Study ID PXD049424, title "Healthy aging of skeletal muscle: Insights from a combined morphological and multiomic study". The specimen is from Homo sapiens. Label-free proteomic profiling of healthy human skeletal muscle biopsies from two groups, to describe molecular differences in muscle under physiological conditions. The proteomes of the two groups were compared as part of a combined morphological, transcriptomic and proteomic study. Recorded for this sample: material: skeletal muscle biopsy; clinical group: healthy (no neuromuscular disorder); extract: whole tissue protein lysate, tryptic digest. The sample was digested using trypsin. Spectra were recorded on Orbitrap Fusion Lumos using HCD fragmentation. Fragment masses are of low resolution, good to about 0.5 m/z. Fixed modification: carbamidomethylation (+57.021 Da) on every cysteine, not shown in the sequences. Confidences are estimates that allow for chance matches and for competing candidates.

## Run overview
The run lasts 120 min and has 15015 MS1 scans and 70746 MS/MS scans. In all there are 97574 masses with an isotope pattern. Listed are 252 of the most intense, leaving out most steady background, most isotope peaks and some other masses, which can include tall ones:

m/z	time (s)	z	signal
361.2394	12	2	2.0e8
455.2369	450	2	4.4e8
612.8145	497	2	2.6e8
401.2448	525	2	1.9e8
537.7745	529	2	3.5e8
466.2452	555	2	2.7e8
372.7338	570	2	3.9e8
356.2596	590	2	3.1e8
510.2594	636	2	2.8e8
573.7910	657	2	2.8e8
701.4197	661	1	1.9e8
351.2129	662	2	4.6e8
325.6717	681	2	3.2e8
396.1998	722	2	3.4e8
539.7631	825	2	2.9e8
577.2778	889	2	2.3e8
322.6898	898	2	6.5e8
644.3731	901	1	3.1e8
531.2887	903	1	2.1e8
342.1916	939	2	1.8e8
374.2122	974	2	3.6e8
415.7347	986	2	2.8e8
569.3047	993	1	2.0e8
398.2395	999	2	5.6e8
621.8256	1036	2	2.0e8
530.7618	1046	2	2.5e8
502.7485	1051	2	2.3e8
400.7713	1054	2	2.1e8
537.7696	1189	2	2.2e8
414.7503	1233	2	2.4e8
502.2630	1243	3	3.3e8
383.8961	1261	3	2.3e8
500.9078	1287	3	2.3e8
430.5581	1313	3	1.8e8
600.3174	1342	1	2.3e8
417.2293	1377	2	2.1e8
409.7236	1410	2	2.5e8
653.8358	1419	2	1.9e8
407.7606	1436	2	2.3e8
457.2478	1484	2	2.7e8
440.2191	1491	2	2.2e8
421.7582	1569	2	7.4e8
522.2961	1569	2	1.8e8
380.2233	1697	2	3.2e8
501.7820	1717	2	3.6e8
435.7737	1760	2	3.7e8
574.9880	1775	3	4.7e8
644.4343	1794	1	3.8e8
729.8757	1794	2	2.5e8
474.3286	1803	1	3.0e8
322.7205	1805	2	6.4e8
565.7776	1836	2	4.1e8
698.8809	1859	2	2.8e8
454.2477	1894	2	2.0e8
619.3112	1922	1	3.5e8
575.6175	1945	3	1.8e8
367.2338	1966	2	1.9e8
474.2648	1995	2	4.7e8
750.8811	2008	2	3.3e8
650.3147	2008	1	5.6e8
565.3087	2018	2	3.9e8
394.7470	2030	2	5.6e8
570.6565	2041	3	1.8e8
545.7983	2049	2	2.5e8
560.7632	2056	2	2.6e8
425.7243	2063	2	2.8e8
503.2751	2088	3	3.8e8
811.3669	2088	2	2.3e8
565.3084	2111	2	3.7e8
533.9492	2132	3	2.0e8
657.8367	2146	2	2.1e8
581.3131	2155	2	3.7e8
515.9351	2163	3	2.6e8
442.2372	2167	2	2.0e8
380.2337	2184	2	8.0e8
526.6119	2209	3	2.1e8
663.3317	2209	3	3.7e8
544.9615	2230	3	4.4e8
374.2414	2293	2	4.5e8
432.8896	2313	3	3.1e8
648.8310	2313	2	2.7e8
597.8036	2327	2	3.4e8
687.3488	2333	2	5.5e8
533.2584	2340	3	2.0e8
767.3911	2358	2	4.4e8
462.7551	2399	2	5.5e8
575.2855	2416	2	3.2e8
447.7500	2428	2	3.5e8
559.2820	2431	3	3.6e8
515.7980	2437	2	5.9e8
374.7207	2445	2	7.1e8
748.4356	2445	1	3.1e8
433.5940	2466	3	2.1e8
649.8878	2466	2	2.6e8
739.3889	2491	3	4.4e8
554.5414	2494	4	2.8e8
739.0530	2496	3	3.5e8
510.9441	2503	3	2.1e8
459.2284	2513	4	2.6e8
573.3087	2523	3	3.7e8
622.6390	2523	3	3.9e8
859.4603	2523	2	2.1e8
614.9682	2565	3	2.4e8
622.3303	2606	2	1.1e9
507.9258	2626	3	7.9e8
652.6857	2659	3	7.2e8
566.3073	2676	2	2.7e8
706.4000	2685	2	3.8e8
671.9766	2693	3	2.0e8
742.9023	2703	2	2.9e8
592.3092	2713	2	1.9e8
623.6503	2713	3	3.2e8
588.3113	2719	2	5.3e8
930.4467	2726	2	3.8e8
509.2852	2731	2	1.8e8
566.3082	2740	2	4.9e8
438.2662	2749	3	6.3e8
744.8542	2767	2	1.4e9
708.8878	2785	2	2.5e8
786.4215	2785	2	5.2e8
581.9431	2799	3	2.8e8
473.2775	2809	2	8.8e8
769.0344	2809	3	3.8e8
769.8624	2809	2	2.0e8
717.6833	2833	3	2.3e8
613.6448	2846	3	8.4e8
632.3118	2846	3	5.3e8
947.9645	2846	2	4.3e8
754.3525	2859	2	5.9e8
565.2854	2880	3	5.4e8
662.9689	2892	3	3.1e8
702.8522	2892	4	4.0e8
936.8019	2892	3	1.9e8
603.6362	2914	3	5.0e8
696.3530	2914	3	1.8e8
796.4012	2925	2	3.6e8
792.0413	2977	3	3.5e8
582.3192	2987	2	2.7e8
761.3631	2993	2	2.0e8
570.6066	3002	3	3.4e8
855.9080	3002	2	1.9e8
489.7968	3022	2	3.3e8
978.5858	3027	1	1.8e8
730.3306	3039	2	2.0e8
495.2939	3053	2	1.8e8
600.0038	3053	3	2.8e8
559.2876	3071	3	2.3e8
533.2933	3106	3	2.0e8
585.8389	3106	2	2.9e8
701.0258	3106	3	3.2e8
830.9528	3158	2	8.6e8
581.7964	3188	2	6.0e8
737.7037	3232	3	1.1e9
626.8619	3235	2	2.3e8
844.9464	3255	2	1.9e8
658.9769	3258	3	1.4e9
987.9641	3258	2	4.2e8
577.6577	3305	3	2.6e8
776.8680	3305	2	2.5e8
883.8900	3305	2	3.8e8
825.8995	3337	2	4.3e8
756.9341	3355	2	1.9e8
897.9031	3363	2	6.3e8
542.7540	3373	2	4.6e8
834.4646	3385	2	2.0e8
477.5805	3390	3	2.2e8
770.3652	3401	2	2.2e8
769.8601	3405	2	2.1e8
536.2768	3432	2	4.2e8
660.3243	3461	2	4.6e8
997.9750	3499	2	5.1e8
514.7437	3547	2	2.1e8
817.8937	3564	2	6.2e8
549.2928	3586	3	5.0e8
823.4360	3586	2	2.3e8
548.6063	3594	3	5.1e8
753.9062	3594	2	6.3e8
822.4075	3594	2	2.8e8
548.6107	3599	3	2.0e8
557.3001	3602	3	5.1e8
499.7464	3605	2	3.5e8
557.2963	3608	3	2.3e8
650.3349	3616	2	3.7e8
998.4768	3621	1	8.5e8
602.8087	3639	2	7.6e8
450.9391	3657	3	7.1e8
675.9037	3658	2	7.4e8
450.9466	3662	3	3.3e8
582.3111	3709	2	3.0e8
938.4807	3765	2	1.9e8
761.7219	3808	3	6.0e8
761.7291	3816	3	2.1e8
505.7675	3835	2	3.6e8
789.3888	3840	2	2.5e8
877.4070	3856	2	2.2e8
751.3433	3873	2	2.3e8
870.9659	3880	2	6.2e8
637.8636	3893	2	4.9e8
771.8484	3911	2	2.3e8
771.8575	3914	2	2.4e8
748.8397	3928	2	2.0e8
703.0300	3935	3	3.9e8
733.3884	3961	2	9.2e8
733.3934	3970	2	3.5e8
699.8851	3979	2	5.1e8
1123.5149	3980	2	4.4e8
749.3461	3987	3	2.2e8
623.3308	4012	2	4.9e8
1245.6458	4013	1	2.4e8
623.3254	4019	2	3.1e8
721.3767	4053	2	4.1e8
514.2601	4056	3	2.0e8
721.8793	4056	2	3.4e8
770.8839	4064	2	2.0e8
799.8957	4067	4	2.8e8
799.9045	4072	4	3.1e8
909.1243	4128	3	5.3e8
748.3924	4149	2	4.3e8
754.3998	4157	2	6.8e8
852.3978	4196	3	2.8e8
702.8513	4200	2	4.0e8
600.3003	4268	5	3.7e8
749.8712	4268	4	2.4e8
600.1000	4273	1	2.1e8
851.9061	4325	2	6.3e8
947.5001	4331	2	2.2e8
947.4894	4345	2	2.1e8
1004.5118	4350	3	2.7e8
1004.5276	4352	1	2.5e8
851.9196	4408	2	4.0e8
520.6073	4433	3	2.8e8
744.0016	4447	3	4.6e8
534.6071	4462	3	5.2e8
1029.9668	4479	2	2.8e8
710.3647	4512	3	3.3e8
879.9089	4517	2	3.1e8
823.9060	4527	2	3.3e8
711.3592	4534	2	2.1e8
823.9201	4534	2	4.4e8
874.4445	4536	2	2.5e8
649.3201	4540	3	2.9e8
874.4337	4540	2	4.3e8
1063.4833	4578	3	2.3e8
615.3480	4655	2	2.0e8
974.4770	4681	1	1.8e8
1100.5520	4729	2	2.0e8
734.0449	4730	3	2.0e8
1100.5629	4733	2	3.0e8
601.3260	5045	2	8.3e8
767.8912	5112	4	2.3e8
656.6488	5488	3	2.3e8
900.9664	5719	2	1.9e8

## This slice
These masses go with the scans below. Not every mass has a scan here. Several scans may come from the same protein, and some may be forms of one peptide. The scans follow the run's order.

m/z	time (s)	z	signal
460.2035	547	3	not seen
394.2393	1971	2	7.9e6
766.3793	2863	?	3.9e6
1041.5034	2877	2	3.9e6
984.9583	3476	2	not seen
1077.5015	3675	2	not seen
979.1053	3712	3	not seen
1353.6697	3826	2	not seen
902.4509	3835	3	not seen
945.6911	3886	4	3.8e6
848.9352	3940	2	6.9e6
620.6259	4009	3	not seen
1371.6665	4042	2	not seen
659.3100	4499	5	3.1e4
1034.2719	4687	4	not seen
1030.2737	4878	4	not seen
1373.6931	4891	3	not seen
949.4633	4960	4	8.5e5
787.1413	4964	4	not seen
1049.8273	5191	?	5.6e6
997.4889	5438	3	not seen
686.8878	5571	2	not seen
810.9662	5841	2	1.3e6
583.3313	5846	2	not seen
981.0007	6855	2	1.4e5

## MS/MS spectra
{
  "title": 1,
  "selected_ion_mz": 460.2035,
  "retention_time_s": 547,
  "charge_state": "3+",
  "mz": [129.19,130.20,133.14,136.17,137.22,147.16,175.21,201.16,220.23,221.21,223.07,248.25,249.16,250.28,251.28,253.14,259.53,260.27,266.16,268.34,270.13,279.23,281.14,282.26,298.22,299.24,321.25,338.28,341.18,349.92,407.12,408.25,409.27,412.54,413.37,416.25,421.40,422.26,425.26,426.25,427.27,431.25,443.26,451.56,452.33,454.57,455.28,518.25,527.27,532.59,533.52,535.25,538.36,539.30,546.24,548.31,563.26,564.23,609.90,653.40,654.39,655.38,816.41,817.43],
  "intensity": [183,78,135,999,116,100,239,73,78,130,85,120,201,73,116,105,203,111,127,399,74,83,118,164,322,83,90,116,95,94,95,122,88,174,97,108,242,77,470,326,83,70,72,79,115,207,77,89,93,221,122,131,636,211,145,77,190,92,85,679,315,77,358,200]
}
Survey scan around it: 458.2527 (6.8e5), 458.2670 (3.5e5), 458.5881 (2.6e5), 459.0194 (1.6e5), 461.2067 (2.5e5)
Sequence: CHQHYDLSYR, 99%
Source protein: Myomesin-1 (MYOM1, P52179)
Fragment matches:
175.21  y1
338.28  y2
425.26  y3
538.36  y4
653.40  y5
816.41  y6
609.90  y9^2+
298.22  b2
563.26  b4
282.26  b4^2+
421.40  b6^2+
321.25  y2-NH3
546.24  b4-NH3
133.14  a1
270.13  a2
535.25  a4
408.25  b3-H2O or y3-NH3
454.57  parent-H2O^3+
136.17  immonium Y
539.30  y4 isotope
564.23  b4 isotope
654.39  y5 isotope
817.43  y6 isotope

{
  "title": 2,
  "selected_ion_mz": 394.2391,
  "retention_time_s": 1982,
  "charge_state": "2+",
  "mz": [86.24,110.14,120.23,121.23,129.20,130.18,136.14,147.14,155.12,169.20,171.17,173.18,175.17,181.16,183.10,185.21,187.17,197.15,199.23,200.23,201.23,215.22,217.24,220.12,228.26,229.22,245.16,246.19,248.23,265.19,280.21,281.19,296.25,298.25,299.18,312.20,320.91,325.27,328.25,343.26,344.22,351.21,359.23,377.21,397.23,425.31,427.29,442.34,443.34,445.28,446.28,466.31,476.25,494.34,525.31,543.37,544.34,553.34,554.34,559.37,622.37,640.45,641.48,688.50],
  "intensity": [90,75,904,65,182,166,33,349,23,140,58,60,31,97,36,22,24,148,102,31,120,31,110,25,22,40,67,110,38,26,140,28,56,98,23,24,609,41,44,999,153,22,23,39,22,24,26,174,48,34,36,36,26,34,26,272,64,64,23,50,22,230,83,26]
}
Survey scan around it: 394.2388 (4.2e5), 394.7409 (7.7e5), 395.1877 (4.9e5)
Sequence: FPTVPVK, 99%
Source protein: Myomesin-1 (MYOM1, P52179)
Fragment matches:
147.14  y1
246.19  y2
343.26  y3
442.34  y4
543.37  y5
640.45  y6
320.91  y6^2+
245.16  b2
445.28  b4
129.20  y1-H2O
229.22  y2-NH3
325.27  y3-H2O
425.31  y4-NH3
328.25  b3-H2O
427.29  b4-H2O
217.24  a2
443.34  y4 isotope
544.34  y5 isotope

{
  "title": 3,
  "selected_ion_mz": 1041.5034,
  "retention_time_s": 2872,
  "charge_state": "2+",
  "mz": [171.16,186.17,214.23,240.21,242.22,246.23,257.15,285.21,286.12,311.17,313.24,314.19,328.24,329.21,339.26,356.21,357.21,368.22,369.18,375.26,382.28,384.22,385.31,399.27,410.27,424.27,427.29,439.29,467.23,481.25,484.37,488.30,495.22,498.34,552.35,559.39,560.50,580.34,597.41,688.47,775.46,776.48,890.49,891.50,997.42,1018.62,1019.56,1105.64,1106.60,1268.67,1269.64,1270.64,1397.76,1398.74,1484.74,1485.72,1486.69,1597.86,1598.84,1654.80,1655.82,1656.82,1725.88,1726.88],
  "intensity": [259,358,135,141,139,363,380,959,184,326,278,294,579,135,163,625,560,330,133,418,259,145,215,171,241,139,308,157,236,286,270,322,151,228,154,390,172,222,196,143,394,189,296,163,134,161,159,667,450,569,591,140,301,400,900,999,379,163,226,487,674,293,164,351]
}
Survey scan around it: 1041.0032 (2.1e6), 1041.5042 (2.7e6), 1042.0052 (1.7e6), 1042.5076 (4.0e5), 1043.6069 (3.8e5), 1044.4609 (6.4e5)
Sequence: AVNAAGLSEYSQDSEAIEVK picked at isotope +1, 75%; else AVNAAGLSEYSQ[+0.9840]DSEAIEVK, 10%
Either deamidation, or the instrument picked a heavier isotope.
Source protein: Myomesin-1 (MYOM1, P52179)
Fragment matches (top candidate):
246.23  y2
375.26  y3
488.30  y4
559.39  y5
688.47  y6
775.46  y7
890.49  y8
1018.62  y9
1105.64  y10
1268.67  y11
1397.76  y12
1484.74  y13
1597.86  y14
1654.80  y15
1725.88  y16
171.16  b2
285.21  b3
356.21  b4
427.29  b5
484.37  b6
597.41  b7
339.26  b4-NH3
410.27  b5-NH3
467.23  b6-NH3
580.34  b7-NH3
257.15  a3
328.24  a4
399.27  a5
560.50  y5 isotope
776.48  y7 isotope
891.50  y8 isotope
1106.60  y10 isotope
1485.72  y13 isotope

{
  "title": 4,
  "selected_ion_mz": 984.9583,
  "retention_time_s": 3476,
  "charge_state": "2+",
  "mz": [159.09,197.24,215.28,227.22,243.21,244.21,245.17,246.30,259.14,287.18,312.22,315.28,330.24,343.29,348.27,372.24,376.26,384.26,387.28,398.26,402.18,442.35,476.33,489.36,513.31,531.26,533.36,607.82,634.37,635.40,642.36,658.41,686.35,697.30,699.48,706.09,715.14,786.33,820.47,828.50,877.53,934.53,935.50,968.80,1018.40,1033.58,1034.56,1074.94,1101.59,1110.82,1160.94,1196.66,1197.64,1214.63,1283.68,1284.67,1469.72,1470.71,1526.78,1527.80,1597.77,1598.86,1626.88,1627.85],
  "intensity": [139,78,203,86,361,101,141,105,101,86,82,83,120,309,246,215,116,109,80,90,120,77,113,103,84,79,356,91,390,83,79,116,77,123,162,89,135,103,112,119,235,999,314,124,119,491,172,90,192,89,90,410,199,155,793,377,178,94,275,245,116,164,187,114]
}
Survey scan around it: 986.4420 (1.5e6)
Sequence: IEEAGWSYVGGWTGQGGSK, 99%
Source protein: ATP-dependent 6-phosphofructokinase, muscle type (PFKM, P08237)
Fragment matches:
348.27  y4
476.33  y5
533.36  y6
634.37  y7
820.47  y8
877.53  y9
934.53  y10
1033.58  y11
1196.66  y12
1283.68  y13
642.36  y13^2+
1469.72  y14
1526.78  y15
1597.77  y16
243.21  b2
372.24  b3
686.35  b6
330.24  y4-H2O
215.28  a2
658.41  a6
159.09  immonium W
635.40  y7 isotope
935.50  y10 isotope
1034.56  y11 isotope
1197.64  y12 isotope
1284.67  y13 isotope
1470.71  y14 isotope
1527.80  y15 isotope

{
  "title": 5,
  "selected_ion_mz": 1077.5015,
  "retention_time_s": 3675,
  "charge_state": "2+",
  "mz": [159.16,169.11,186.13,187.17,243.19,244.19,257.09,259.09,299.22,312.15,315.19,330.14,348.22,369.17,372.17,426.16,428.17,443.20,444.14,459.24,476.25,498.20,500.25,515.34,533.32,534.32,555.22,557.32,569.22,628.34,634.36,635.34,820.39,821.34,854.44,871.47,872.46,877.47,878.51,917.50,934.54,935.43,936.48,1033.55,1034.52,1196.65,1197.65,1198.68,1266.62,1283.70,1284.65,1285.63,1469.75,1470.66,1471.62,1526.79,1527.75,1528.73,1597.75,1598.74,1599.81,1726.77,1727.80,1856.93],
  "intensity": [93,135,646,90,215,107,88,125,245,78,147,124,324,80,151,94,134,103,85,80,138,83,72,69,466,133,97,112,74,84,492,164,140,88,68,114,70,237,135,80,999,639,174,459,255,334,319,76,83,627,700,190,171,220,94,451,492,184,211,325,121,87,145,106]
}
Relative to scan 4, the neutral mass is about 185.09 Da heavier. The peaks in common include that scan's y9, y10, y11, y12, y13, y14, y15 and y16. Shifted by that mass: that scan's b2 to 428.17 (b4 here), b3 to 557.32 (b5 here), b6 to 871.47 (b8 here).
Sequence: GQIEEAGWSYVGGWTGQGGSK, 99%
Source protein: ATP-dependent 6-phosphofructokinase, muscle type (PFKM, P08237)
Fragment matches:
348.22  y4
476.25  y5
533.32  y6
634.36  y7
820.39  y8
877.47  y9
934.54  y10
1033.55  y11
1196.65  y12
1283.70  y13
1469.75  y14
1526.79  y15
1597.75  y16
1726.77  y17
186.13  b2
299.22  b3
428.17  b4
557.32  b5
628.34  b6
871.47  b8
330.14  y4-H2O
459.24  y5-NH3
515.34  y6-H2O
917.50  y10-NH3
1266.62  y13-NH3
169.11  b2-NH3
854.44  b8-NH3
159.16  immonium W
534.32  y6 isotope
635.34  y7 isotope
821.34  y8 isotope
872.46  b8 isotope
878.51  y9 isotope
935.43  y10 isotope
1034.52  y11 isotope
1197.65  y12 isotope
1527.75  y15 isotope

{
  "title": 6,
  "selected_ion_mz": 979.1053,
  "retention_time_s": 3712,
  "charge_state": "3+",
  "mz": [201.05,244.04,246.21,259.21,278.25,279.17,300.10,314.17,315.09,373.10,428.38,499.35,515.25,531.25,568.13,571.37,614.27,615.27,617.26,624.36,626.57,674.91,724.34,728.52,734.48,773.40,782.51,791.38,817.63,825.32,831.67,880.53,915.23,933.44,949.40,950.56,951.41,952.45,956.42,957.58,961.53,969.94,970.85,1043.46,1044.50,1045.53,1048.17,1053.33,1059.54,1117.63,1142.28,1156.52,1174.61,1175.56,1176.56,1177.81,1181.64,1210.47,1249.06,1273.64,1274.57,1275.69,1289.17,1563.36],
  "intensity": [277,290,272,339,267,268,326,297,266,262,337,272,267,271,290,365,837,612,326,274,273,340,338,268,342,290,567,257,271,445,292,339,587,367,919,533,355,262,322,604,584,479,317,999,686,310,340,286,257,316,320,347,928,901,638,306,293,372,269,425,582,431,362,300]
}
Sequence: SKGGN[+0.9840]VGYGEPSDQADVVMSMTTDDFVK, 55%; else SKGGNVGYGEPSDQ[+0.9840]ADVVMSMTTDDFVK, 20%
Too few site-determining ions to place the modification firmly.
Source protein: Hydroxysteroid dehydrogenase-like protein 2 (HSDL2, Q6YN16), if the peptide is right
Fragment matches (top candidate):
246.21  y2
724.34  y6
825.32  y7
956.42  y8
1043.46  y9
1174.61  y10
1273.64  y11
568.13  b12^2+
782.51  b16^2+
773.40  b16-H2O^2+
1044.50  y9 isotope

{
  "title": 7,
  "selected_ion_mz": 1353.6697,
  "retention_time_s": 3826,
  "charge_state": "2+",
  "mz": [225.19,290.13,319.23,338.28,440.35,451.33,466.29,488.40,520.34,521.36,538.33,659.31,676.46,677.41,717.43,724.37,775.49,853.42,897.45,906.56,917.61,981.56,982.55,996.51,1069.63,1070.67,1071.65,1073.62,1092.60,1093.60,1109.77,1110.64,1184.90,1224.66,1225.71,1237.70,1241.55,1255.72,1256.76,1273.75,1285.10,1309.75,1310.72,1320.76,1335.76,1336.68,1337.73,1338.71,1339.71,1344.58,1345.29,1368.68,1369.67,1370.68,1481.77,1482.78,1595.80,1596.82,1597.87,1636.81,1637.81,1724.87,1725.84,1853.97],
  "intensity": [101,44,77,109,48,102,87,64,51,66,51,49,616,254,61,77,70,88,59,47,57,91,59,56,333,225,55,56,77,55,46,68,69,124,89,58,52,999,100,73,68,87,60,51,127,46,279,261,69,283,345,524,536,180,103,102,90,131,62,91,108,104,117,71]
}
Sequence: HSLLSGEEKENLPSDYMVPIFSGR picked at isotope +1, 90%; else HSLLSGEEKEN[+0.9840]LPSDYMVPIFSGR, 5%
Either deamidation, or the instrument picked a heavier isotope.
Source protein: Myomesin-1 (MYOM1, P52179)
Fragment matches (top candidate):
319.23  y3
466.29  y4
676.46  y6
775.49  y7
906.56  y8
1069.63  y9
1368.68  y12
1481.77  y13
1595.80  y14
1724.87  y15
225.19  b2
338.28  b3
451.33  b4
538.33  b5
724.37  b7
853.42  b8
981.56  b9
1110.64  b10
1224.66  b11
1337.73  b12
1636.81  b15
1237.70  b22^2+
520.34  b5-H2O
521.36  b5-NH3
1092.60  b10-H2O
1320.76  b12-NH3
1309.75  a12
677.41  y6 isotope
982.55  b9 isotope
1070.67  y9 isotope
1225.71  b11 isotope
1338.71  b12 isotope
1369.67  y12 isotope
1482.78  y13 isotope
1637.81  b15 isotope
1725.84  y15 isotope

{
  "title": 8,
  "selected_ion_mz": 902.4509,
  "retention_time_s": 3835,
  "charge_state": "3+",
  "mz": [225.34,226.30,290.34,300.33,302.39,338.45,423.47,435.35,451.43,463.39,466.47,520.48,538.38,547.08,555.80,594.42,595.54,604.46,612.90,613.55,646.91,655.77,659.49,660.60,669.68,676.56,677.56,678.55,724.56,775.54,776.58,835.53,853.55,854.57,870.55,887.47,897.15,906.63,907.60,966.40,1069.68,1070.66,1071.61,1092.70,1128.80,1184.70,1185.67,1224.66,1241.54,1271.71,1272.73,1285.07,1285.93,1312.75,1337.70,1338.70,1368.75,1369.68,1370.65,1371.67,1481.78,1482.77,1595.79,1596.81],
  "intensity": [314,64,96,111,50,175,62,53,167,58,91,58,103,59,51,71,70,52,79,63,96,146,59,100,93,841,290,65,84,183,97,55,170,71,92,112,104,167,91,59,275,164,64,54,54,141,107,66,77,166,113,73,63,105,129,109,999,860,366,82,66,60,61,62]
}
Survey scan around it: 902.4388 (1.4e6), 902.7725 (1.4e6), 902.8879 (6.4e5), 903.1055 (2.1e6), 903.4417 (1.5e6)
Sequence: HSLLSGEEKENLPSDYMVPIFSGR, 99%
Source protein: Myomesin-1 (MYOM1, P52179)
Fragment matches:
466.47  y4
290.34  y5^2+
676.56  y6
775.54  y7
906.63  y8
1069.68  y9
1184.70  y10
1271.71  y11
1368.75  y12
1481.78  y13
1595.79  y14
1241.54  y22^2+
225.34  b2
338.45  b3
451.43  b4
538.38  b5
724.56  b7
853.55  b8
555.80  b10^2+
1224.66  b11
612.90  b11^2+
1337.70  b12
669.68  b12^2+
659.49  y6-NH3
520.48  b5-H2O
835.53  b8-H2O
1092.70  b10-H2O
660.60  b12-H2O^2+
423.47  a4
677.56  y6 isotope
776.58  y7 isotope
854.57  b8 isotope
907.60  y8 isotope
1070.66  y9 isotope
1185.67  y10 isotope
1272.73  y11 isotope
1338.70  b12 isotope
1369.68  y12 isotope
1482.77  y13 isotope
1596.81  y14 isotope

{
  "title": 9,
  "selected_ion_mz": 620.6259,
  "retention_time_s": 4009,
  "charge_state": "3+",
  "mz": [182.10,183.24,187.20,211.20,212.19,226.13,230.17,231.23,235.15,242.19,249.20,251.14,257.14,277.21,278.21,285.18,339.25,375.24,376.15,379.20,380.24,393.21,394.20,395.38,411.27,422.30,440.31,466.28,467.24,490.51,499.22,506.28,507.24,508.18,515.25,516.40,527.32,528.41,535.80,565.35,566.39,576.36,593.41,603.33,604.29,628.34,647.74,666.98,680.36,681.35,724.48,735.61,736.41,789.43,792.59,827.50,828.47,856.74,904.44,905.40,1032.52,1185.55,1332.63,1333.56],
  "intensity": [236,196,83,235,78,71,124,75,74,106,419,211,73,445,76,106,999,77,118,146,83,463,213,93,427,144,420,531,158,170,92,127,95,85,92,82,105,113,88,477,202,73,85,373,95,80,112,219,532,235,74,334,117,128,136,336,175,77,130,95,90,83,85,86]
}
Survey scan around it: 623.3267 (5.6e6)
Sequence: FEIHFDDKFDVSFGR picked at isotope +1, 90%
Source protein: Myomesin-1 (MYOM1, P52179)
Fragment matches:
379.20  y3
466.28  y4
565.35  y5
680.36  y6
827.50  y7
535.80  y9^2+
1185.55  y10
593.41  y10^2+
1332.63  y11
666.98  y11^2+
735.61  y12^2+
528.41  y13^3+
856.74  y14^2+
277.21  b2
527.32  b4
789.43  b6
904.44  b7
1032.52  b8
647.74  b10^2+
249.20  a2
467.24  y4 isotope
566.39  y5 isotope
681.35  y6 isotope
828.47  y7 isotope
905.40  b7 isotope
1333.56  y11 isotope

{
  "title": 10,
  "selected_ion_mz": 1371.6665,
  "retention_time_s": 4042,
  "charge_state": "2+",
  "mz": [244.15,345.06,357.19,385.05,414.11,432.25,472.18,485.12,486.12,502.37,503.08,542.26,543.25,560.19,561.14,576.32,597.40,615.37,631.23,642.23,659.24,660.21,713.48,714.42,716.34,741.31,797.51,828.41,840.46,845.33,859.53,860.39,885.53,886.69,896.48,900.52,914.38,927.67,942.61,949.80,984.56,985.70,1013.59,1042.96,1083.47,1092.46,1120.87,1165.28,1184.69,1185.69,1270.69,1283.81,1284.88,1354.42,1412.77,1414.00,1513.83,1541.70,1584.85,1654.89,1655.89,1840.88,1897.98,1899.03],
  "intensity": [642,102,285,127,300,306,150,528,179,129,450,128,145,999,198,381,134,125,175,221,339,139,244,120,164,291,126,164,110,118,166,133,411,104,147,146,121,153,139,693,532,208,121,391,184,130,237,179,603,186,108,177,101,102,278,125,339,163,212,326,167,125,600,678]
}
Sequence: CSN[-17.0265]SAGVGEPSEATEVTVVGDKLDIPK, 70%
Source protein: Myomesin-1 (MYOM1, P52179), if the peptide is right
Fragment matches:
244.15  y2
357.19  y3
472.18  y4
713.48  y6
828.41  y7
885.53  y8
984.56  y9
1184.69  y11
1283.81  y12
1412.77  y13
1513.83  y14
1584.85  y15
1897.98  y18
949.80  y18^2+
1042.96  y20^2+
1120.87  y22^2+
345.06  b3
432.25  b4
503.08  b5
560.19  b6
659.24  b7
716.34  b8
845.33  b9
414.11  b4-H2O
485.12  b5-H2O
542.26  b6-H2O
543.25  b6-NH3
642.23  b7-NH3
1840.88  b19-NH3
631.23  a7
914.38  a10
561.14  b6 isotope
660.21  b7 isotope
714.42  y6 isotope
886.69  y8 isotope
985.70  y9 isotope
1185.69  y11 isotope
1284.88  y12 isotope
1899.03  y18 isotope

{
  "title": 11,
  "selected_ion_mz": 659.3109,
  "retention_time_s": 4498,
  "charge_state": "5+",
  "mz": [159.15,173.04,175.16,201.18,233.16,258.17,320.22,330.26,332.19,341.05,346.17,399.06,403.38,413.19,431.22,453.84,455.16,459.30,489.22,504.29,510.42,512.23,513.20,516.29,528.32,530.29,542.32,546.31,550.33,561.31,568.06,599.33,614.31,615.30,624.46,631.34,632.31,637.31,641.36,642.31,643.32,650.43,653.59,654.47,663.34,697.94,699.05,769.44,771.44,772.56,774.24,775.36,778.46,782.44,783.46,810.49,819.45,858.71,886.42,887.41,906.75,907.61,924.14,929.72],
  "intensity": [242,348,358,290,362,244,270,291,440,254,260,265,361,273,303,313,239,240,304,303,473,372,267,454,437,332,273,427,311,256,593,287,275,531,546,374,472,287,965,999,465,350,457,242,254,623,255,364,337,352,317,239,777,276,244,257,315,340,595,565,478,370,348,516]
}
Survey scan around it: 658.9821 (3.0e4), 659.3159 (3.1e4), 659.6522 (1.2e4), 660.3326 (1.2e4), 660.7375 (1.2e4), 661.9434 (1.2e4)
Sequence: ATGGGYESDDAYHNAELFFLDIHNIHVMR, 90%
Source protein: Myotubularin (MTM1, Q13496)
Fragment matches:
175.16  y1
542.32  y4
769.44  y6
929.72  y23^3+
173.04  b2
637.31  y5-H2O

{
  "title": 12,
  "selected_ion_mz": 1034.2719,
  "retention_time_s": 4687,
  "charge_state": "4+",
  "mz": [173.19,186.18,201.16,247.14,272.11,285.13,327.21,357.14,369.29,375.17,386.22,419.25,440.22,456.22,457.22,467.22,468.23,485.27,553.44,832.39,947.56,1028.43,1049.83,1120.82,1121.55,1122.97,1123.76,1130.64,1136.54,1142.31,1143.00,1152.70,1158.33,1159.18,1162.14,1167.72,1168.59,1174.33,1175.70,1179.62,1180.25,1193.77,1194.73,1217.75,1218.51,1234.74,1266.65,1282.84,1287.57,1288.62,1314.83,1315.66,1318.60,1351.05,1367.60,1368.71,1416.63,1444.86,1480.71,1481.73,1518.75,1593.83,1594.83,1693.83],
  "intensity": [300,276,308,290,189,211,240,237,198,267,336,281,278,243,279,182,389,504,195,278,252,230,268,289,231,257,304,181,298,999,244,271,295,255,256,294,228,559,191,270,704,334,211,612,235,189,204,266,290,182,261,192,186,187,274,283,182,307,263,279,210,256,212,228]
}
Sequence: SLANVILGGYGTTSTAGGKPM[+15.9949]EISGTHTEINLDNAIDMIR, 90%
Source protein: NAD(P) transhydrogenase, mitochondrial (NNT, Q13423)
Fragment matches:
419.25  y3
832.39  y7
947.56  y8
1287.57  y11
1416.63  y12
1193.77  y21^2+
1314.83  y24^2+
1049.83  y30^3+
1122.97  y32^3+
1142.31  y33^3+
1179.62  y34^3+
1217.75  y35^3+
201.16  b2
272.11  b3
386.22  b4
485.27  b5
1480.71  b30^2+
467.22  b5-H2O
468.23  b5-NH3
1152.70  b24-H2O^2+
173.19  a2
1288.62  y11 isotope

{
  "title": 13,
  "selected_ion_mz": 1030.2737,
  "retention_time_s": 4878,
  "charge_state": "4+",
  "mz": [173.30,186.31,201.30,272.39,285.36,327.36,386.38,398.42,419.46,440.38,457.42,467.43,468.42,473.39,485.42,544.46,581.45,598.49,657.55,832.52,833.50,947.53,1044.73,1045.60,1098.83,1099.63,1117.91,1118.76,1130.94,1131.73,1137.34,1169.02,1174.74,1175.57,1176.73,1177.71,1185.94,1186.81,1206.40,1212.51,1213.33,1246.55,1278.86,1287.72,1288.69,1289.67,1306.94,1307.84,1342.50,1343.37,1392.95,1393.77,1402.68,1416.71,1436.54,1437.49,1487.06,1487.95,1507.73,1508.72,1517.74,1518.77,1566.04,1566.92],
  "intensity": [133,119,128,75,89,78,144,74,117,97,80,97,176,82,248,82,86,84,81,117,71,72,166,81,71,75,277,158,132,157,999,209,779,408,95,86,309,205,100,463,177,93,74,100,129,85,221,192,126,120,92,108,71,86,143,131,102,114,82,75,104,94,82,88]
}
Against scan 12, the neutral mass is about 15.99 Da lighter. Shared peaks include scan 12's b2, b3, b4, b5, y3, y7, y8 and y11. Shifted by that mass, divided by the ion's charge: scan 12's y21^2+ to 1185.94, y32^3+ to 1117.91.
Sequence: SLANVILGGYGTTSTAGGKPMEISGTHTEINLDNAIDMIR, 99%
Source protein: NAD(P) transhydrogenase, mitochondrial (NNT, Q13423)
Fragment matches:
419.46  y3
832.52  y7
947.53  y8
1174.74  y10
1287.72  y11
1517.74  y13
1137.34  y20^2+
1185.94  y21^2+
1342.50  y25^2+
1392.95  y26^2+
1436.54  y27^2+
1487.06  y28^2+
1566.04  y30^2+
1098.83  y31^3+
1117.91  y32^3+
201.30  b2
272.39  b3
386.38  b4
485.42  b5
598.49  b6
467.43  b5-H2O
468.42  b5-NH3
581.45  b6-NH3
173.30  a2
457.42  a5
1306.94  y24^2+ or y38^3+
833.50  y7 isotope
1175.57  y10 isotope
1518.77  y13 isotope

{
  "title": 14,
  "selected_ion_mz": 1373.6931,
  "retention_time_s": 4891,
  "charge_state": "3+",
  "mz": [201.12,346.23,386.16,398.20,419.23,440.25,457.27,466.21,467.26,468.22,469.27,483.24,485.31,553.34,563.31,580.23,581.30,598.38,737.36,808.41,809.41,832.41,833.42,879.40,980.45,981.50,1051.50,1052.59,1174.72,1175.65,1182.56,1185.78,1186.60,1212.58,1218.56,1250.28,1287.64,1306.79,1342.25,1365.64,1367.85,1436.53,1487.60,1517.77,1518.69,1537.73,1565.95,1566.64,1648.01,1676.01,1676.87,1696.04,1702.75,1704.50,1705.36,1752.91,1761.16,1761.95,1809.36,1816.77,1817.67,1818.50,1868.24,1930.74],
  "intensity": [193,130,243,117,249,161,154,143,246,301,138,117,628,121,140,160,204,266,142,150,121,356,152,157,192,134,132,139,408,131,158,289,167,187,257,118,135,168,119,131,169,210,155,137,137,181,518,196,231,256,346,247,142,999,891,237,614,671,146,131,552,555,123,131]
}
Sequence: SLANVILGGYGTTSTAGGKPMEISGTHTEINLDNAIDMIR picked at isotope +1, 85%
Source protein: NAD(P) transhydrogenase, mitochondrial (NNT, Q13423)
Fragment matches:
419.23  y3
832.41  y7
1174.72  y10
1287.64  y11
1517.77  y13
1185.78  y21^2+
1342.25  y25^2+
1436.53  y27^2+
1537.73  y29^2+
1565.95  y30^2+
1676.01  y32^2+
1704.50  y33^2+
1761.16  y34^2+
1817.67  y35^2+
201.12  b2
386.16  b4
485.31  b5
598.38  b6
1182.56  b25^2+
467.26  b5-H2O
468.22  b5-NH3
581.30  b6-NH3
808.41  b9-NH3
457.27  a5
1306.79  y24^2+ or y38^3+
833.42  y7 isotope
1175.65  y10 isotope
1518.69  y13 isotope

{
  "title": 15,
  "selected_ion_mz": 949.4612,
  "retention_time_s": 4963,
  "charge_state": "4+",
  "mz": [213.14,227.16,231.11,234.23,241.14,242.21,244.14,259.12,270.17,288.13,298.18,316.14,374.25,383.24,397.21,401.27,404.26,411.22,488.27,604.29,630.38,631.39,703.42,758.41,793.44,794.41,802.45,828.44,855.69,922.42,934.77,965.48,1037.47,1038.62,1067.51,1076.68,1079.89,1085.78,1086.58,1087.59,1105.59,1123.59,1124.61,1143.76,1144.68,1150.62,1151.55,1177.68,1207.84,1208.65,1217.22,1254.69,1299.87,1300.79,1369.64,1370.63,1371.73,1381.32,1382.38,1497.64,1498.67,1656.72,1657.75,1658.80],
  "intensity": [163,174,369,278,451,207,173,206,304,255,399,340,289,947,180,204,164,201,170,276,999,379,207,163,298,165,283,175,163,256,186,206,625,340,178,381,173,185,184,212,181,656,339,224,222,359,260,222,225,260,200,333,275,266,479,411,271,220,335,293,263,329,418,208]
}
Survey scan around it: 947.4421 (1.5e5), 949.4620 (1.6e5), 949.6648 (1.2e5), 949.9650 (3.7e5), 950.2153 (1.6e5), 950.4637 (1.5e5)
Sequence: EEGIENFDVYAIKPGHPLQPDFFLDEYPEAVSK picked at isotope +1, 65%; else EEGIEN[+0.9840]FDVYAIKPGHPLQPDFFLDEYPEAVSK, 10%; else EEGIENFDVYAIKPGHPLQ[+0.9840]PDFFLDEYPEAVSK, 10%
Source protein: Hydroxysteroid dehydrogenase-like protein 2 (HSDL2, Q6YN16)
Fragment matches (top candidate):
234.23  y2
404.26  y4
630.38  y6
793.44  y7
397.21  y7^2+
922.42  y8
1037.47  y9
1150.62  y10
1656.72  y14
1143.76  y20^2+
1207.84  y21^2+
1299.87  y23^2+
1381.32  y24^2+
1079.89  y28^3+
259.12  b2
316.14  b3
241.14  b2-H2O
298.18  b3-H2O
411.22  b4-H2O
802.45  b7-NH3
231.11  a2
288.13  a3
401.27  a4
631.39  y6 isotope
794.41  y7 isotope
1038.62  y9 isotope
1151.55  y10 isotope
1657.75  y14 isotope

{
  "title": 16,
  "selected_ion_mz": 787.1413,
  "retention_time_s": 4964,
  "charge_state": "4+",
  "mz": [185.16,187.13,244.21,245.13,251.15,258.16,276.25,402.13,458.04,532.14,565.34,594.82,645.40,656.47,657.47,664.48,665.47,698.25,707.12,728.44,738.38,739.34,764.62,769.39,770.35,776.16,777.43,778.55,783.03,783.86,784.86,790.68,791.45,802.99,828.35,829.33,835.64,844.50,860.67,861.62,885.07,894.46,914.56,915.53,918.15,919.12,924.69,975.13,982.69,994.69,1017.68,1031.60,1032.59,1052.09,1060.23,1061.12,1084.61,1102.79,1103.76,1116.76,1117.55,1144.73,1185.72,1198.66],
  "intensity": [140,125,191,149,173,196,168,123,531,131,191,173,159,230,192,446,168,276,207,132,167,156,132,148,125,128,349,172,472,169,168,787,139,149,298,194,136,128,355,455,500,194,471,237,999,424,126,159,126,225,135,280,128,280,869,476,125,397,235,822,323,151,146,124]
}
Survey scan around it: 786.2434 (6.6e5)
Sequence: RLRPEEMFETWEDDLNGIHIVAFAEK, 99%
Source protein: Calsequestrin-2 (CASQ2, O14958)
Fragment matches:
276.25  y2
565.34  y5
664.48  y6
777.43  y7
914.56  y8
458.04  y8^2+
1084.61  y10
1198.66  y11
656.47  y12^2+
594.82  b9^2+
645.40  b10^2+
738.38  b11^2+
802.99  b12^2+
860.67  b13^2+
918.15  b14^2+
1060.23  b17^2+
1116.76  b18^2+
790.68  b19^3+
828.35  b20^3+
885.07  b22^3+
258.16  y2-H2O
894.46  b7-H2O
1031.60  b16^2+ or a8
783.03  parent-H2O^4+
665.47  y6 isotope
778.55  y7 isotope
915.53  y8 isotope

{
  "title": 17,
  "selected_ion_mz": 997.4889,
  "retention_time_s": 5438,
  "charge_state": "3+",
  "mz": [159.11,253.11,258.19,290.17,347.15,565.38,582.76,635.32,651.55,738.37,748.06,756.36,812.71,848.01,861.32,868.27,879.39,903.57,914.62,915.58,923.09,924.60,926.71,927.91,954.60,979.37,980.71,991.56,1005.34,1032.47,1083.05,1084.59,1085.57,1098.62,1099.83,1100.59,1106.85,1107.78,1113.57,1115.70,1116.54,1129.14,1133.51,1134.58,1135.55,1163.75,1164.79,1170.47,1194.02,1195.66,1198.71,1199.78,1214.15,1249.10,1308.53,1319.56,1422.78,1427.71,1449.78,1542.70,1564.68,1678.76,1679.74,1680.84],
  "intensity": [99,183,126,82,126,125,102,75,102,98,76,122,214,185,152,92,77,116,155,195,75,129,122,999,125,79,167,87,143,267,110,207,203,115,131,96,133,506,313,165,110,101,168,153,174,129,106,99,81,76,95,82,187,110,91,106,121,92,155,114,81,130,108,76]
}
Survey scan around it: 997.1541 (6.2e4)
Sequence: LRPEEMFETWEDDLN[+0.9840]GIHIVAFAEK, 50%; else LRPEEMFETWEDDLNGIHIVAFAEK picked at isotope +1, 25%
Either deamidation, or the instrument picked a heavier isotope.
Source protein: Calsequestrin-2 (CASQ2, O14958), if the peptide is right
Fragment matches (top candidate):
347.15  y3
565.38  y5
914.62  y8
1084.59  y10
1427.71  y13
1542.70  y14
756.36  b6
903.57  b7
1032.47  b8
1133.51  b9
1319.56  b10
1678.76  b13
1107.78  b18^2+
1249.10  b21^2+
1422.78  b24^2+
258.19  y2-H2O
253.11  b2-NH3
738.37  b6-H2O
1098.62  b18-H2O^2+
991.56  parent-H2O^3+
159.11  immonium W
1134.58  b9 isotope
1679.74  b13 isotope

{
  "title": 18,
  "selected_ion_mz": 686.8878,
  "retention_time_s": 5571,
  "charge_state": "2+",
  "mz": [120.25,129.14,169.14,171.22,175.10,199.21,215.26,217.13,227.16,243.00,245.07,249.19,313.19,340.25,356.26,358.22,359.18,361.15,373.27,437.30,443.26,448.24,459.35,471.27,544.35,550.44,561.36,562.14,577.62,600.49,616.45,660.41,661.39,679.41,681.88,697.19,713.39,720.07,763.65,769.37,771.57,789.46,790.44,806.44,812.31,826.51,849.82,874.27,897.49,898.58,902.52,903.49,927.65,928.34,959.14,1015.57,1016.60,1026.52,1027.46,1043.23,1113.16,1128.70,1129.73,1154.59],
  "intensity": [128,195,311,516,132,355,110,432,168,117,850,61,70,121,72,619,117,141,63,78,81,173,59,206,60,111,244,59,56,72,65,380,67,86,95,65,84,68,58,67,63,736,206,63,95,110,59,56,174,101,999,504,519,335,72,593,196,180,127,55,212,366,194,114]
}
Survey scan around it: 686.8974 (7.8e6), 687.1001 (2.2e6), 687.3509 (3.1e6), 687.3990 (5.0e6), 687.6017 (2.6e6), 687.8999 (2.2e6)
Sequence: QTQLIEVLTAEK, 98%
Source protein: FYVE and coiled-coil domain-containing protein 1 (FYCO1, Q9BQS8)
Fragment matches:
448.24  y4
561.36  y5
660.41  y6
789.46  y7
902.52  y8
1015.57  y9
358.22  b3
471.27  b4
713.39  b6
1026.52  b9
129.14  y1-H2O
544.35  y5-NH3
771.57  y7-H2O
340.25  b3-H2O
443.26  a4
359.18  b3 isotope
661.39  y6 isotope
790.44  y7 isotope
903.49  y8 isotope
1016.60  y9 isotope
1027.46  b9 isotope

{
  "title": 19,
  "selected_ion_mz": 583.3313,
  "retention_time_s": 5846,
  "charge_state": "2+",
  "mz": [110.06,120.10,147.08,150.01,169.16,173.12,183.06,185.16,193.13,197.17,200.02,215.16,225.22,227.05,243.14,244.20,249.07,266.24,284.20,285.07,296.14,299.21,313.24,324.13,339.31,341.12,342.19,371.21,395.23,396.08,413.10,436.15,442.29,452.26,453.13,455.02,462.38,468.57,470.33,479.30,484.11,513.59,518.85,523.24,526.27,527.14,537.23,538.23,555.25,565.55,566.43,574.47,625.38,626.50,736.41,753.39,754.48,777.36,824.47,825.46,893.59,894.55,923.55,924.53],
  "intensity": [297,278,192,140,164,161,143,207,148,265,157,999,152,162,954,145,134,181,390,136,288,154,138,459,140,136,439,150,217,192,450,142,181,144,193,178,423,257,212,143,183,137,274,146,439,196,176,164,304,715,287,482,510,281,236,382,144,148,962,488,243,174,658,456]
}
Sequence: ELVAQVLEHK, 99%
Source protein: Calsequestrin-2 (CASQ2, O14958)
Fragment matches:
147.08  y1
284.20  y2
526.27  y4
625.38  y5
313.24  y5^2+
753.39  y6
824.47  y7
923.55  y8
462.38  y8^2+
518.85  y9^2+
243.14  b2
342.19  b3
266.24  y2-H2O
324.13  b3-H2O
523.24  b5-H2O
215.16  a2
395.23  b4-H2O or y3-H2O
413.10  y3 or b4
736.41  b7-NH3 or y6-NH3
574.47  parent-H2O^2+
110.06  immonium H
527.14  y4 isotope
754.48  y6 isotope
825.46  y7 isotope
924.53  y8 isotope

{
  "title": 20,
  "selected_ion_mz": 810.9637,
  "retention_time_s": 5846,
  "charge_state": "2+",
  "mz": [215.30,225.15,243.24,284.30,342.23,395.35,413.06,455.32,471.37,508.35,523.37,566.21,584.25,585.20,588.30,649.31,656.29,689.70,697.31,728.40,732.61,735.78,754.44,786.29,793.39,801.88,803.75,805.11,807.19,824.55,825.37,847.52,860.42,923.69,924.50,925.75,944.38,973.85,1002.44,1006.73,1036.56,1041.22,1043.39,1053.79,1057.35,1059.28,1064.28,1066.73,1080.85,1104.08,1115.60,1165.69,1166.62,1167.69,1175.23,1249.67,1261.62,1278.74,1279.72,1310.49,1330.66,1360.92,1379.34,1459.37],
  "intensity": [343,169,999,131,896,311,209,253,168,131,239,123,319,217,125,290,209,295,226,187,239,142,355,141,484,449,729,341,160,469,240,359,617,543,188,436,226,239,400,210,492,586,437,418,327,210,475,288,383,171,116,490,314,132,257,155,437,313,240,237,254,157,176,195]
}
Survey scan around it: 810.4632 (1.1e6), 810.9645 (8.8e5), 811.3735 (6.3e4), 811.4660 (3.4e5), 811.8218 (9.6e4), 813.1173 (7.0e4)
Sequence: EIVLELVAQVLEHK picked at isotope +1, 65%; else EIVLELVAQ[+0.9840]VLEHK, 25%
Either deamidation, or the instrument picked a heavier isotope.
Source protein: Calsequestrin-2 (CASQ2, O14958)
Fragment matches (top candidate):
284.30  y2
824.55  y7
923.69  y8
1036.56  y9
1165.69  y10
1278.74  y11
689.70  y12^2+
243.24  b2
342.23  b3
455.32  b4
584.25  b5
697.31  b6
508.35  y4-H2O
225.15  b2-H2O
566.21  b5-H2O
215.30  a2
413.06  y3 or y7^2+
801.88  parent-H2O^2+
825.37  y7 isotope
924.50  y8 isotope
1166.62  y10 isotope
1279.72  y11 isotope

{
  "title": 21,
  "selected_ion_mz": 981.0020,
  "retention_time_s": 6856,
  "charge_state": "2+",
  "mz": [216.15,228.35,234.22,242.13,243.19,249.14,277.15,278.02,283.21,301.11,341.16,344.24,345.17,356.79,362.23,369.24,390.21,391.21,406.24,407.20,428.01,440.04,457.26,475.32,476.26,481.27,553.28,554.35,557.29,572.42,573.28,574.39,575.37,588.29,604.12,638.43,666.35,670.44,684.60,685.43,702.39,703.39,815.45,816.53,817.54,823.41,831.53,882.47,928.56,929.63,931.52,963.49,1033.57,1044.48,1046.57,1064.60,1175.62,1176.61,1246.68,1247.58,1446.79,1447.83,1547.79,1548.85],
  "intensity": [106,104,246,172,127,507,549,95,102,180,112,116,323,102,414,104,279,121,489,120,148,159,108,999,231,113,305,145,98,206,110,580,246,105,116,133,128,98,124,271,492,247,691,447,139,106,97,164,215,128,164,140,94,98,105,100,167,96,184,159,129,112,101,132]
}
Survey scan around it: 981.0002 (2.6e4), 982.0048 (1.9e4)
Sequence: TAQLTSLAMLMLDSFYR, 80%
Source protein: Myotubularin (MTM1, Q13496), if the peptide is right
Fragment matches:
572.42  y4
931.52  y7
1044.48  y8
1175.62  y9
588.29  y9^2+
1246.68  y10
1446.79  y12
1547.79  y13
301.11  b3
670.44  y5-NH3
283.21  b3-H2O
574.39  a6
1176.61  y9 isotope
1247.58  y10 isotope
1447.83  y12 isotope

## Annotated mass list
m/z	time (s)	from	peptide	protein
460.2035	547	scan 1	CHQHYDLSYR	MYOM1
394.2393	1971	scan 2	FPTVPVK	MYOM1
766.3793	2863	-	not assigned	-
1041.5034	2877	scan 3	AVNAAGLSEYSQDSEAIEVK picked at isotope +1 (uncertain)	MYOM1
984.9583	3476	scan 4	IEEAGWSYVGGWTGQGGSK	PFKM
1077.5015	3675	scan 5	GQIEEAGWSYVGGWTGQGGSK	PFKM
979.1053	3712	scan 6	SKGGN[+0.9840]VGYGEPSDQADVVMSMTTDDFVK (uncertain)	HSDL2, if the peptide is right
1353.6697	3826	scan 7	HSLLSGEEKENLPSDYMVPIFSGR picked at isotope +1	MYOM1
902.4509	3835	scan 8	HSLLSGEEKENLPSDYMVPIFSGR	MYOM1
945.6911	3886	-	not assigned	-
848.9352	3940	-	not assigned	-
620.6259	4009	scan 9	FEIHFDDKFDVSFGR picked at isotope +1	MYOM1
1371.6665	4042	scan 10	CSN[-17.0265]SAGVGEPSEATEVTVVGDKLDIPK (uncertain)	MYOM1, if the peptide is right
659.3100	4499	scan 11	ATGGGYESDDAYHNAELFFLDIHNIHVMR	MTM1
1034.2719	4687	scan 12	SLANVILGGYGTTSTAGGKPM[+15.9949]EISGTHTEINLDNAIDMIR	NNT
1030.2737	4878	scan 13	SLANVILGGYGTTSTAGGKPMEISGTHTEINLDNAIDMIR	NNT
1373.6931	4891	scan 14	SLANVILGGYGTTSTAGGKPMEISGTHTEINLDNAIDMIR picked at isotope +1	NNT
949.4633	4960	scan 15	EEGIENFDVYAIKPGHPLQPDFFLDEYPEAVSK picked at isotope +1 (modification uncertain)	HSDL2
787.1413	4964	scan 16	RLRPEEMFETWEDDLNGIHIVAFAEK	CASQ2
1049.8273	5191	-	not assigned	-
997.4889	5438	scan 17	LRPEEMFETWEDDLN[+0.9840]GIHIVAFAEK (only a guess)	CASQ2, if the peptide is right
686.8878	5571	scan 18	QTQLIEVLTAEK	FYCO1
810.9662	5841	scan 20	EIVLELVAQVLEHK picked at isotope +1 (uncertain)	CASQ2
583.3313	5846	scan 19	ELVAQVLEHK	CASQ2
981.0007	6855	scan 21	TAQLTSLAMLMLDSFYR (uncertain)	MTM1, if the peptide is right

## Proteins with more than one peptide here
- Scans 1, 2, 3, 7, 8 and 9: 5 peptides of Myomesin-1 (MYOM1, P52179). These scans cover residues 9-18, 121-144, 403-417, 813-832 and 1241-1247 of its 1685 residues. Scan 10 may belong here too.
- Scans 4 and 5: 2 peptides of ATP-dependent 6-phosphofructokinase, muscle type (PFKM, P08237). These scans cover residues 446-466 of its 780 residues.
- Scans 16, 19 and 20: 3 peptides of Calsequestrin-2 (CASQ2, O14958). These scans cover residues 74-87 and 251-276 of its 399 residues. Scan 17 may belong here too.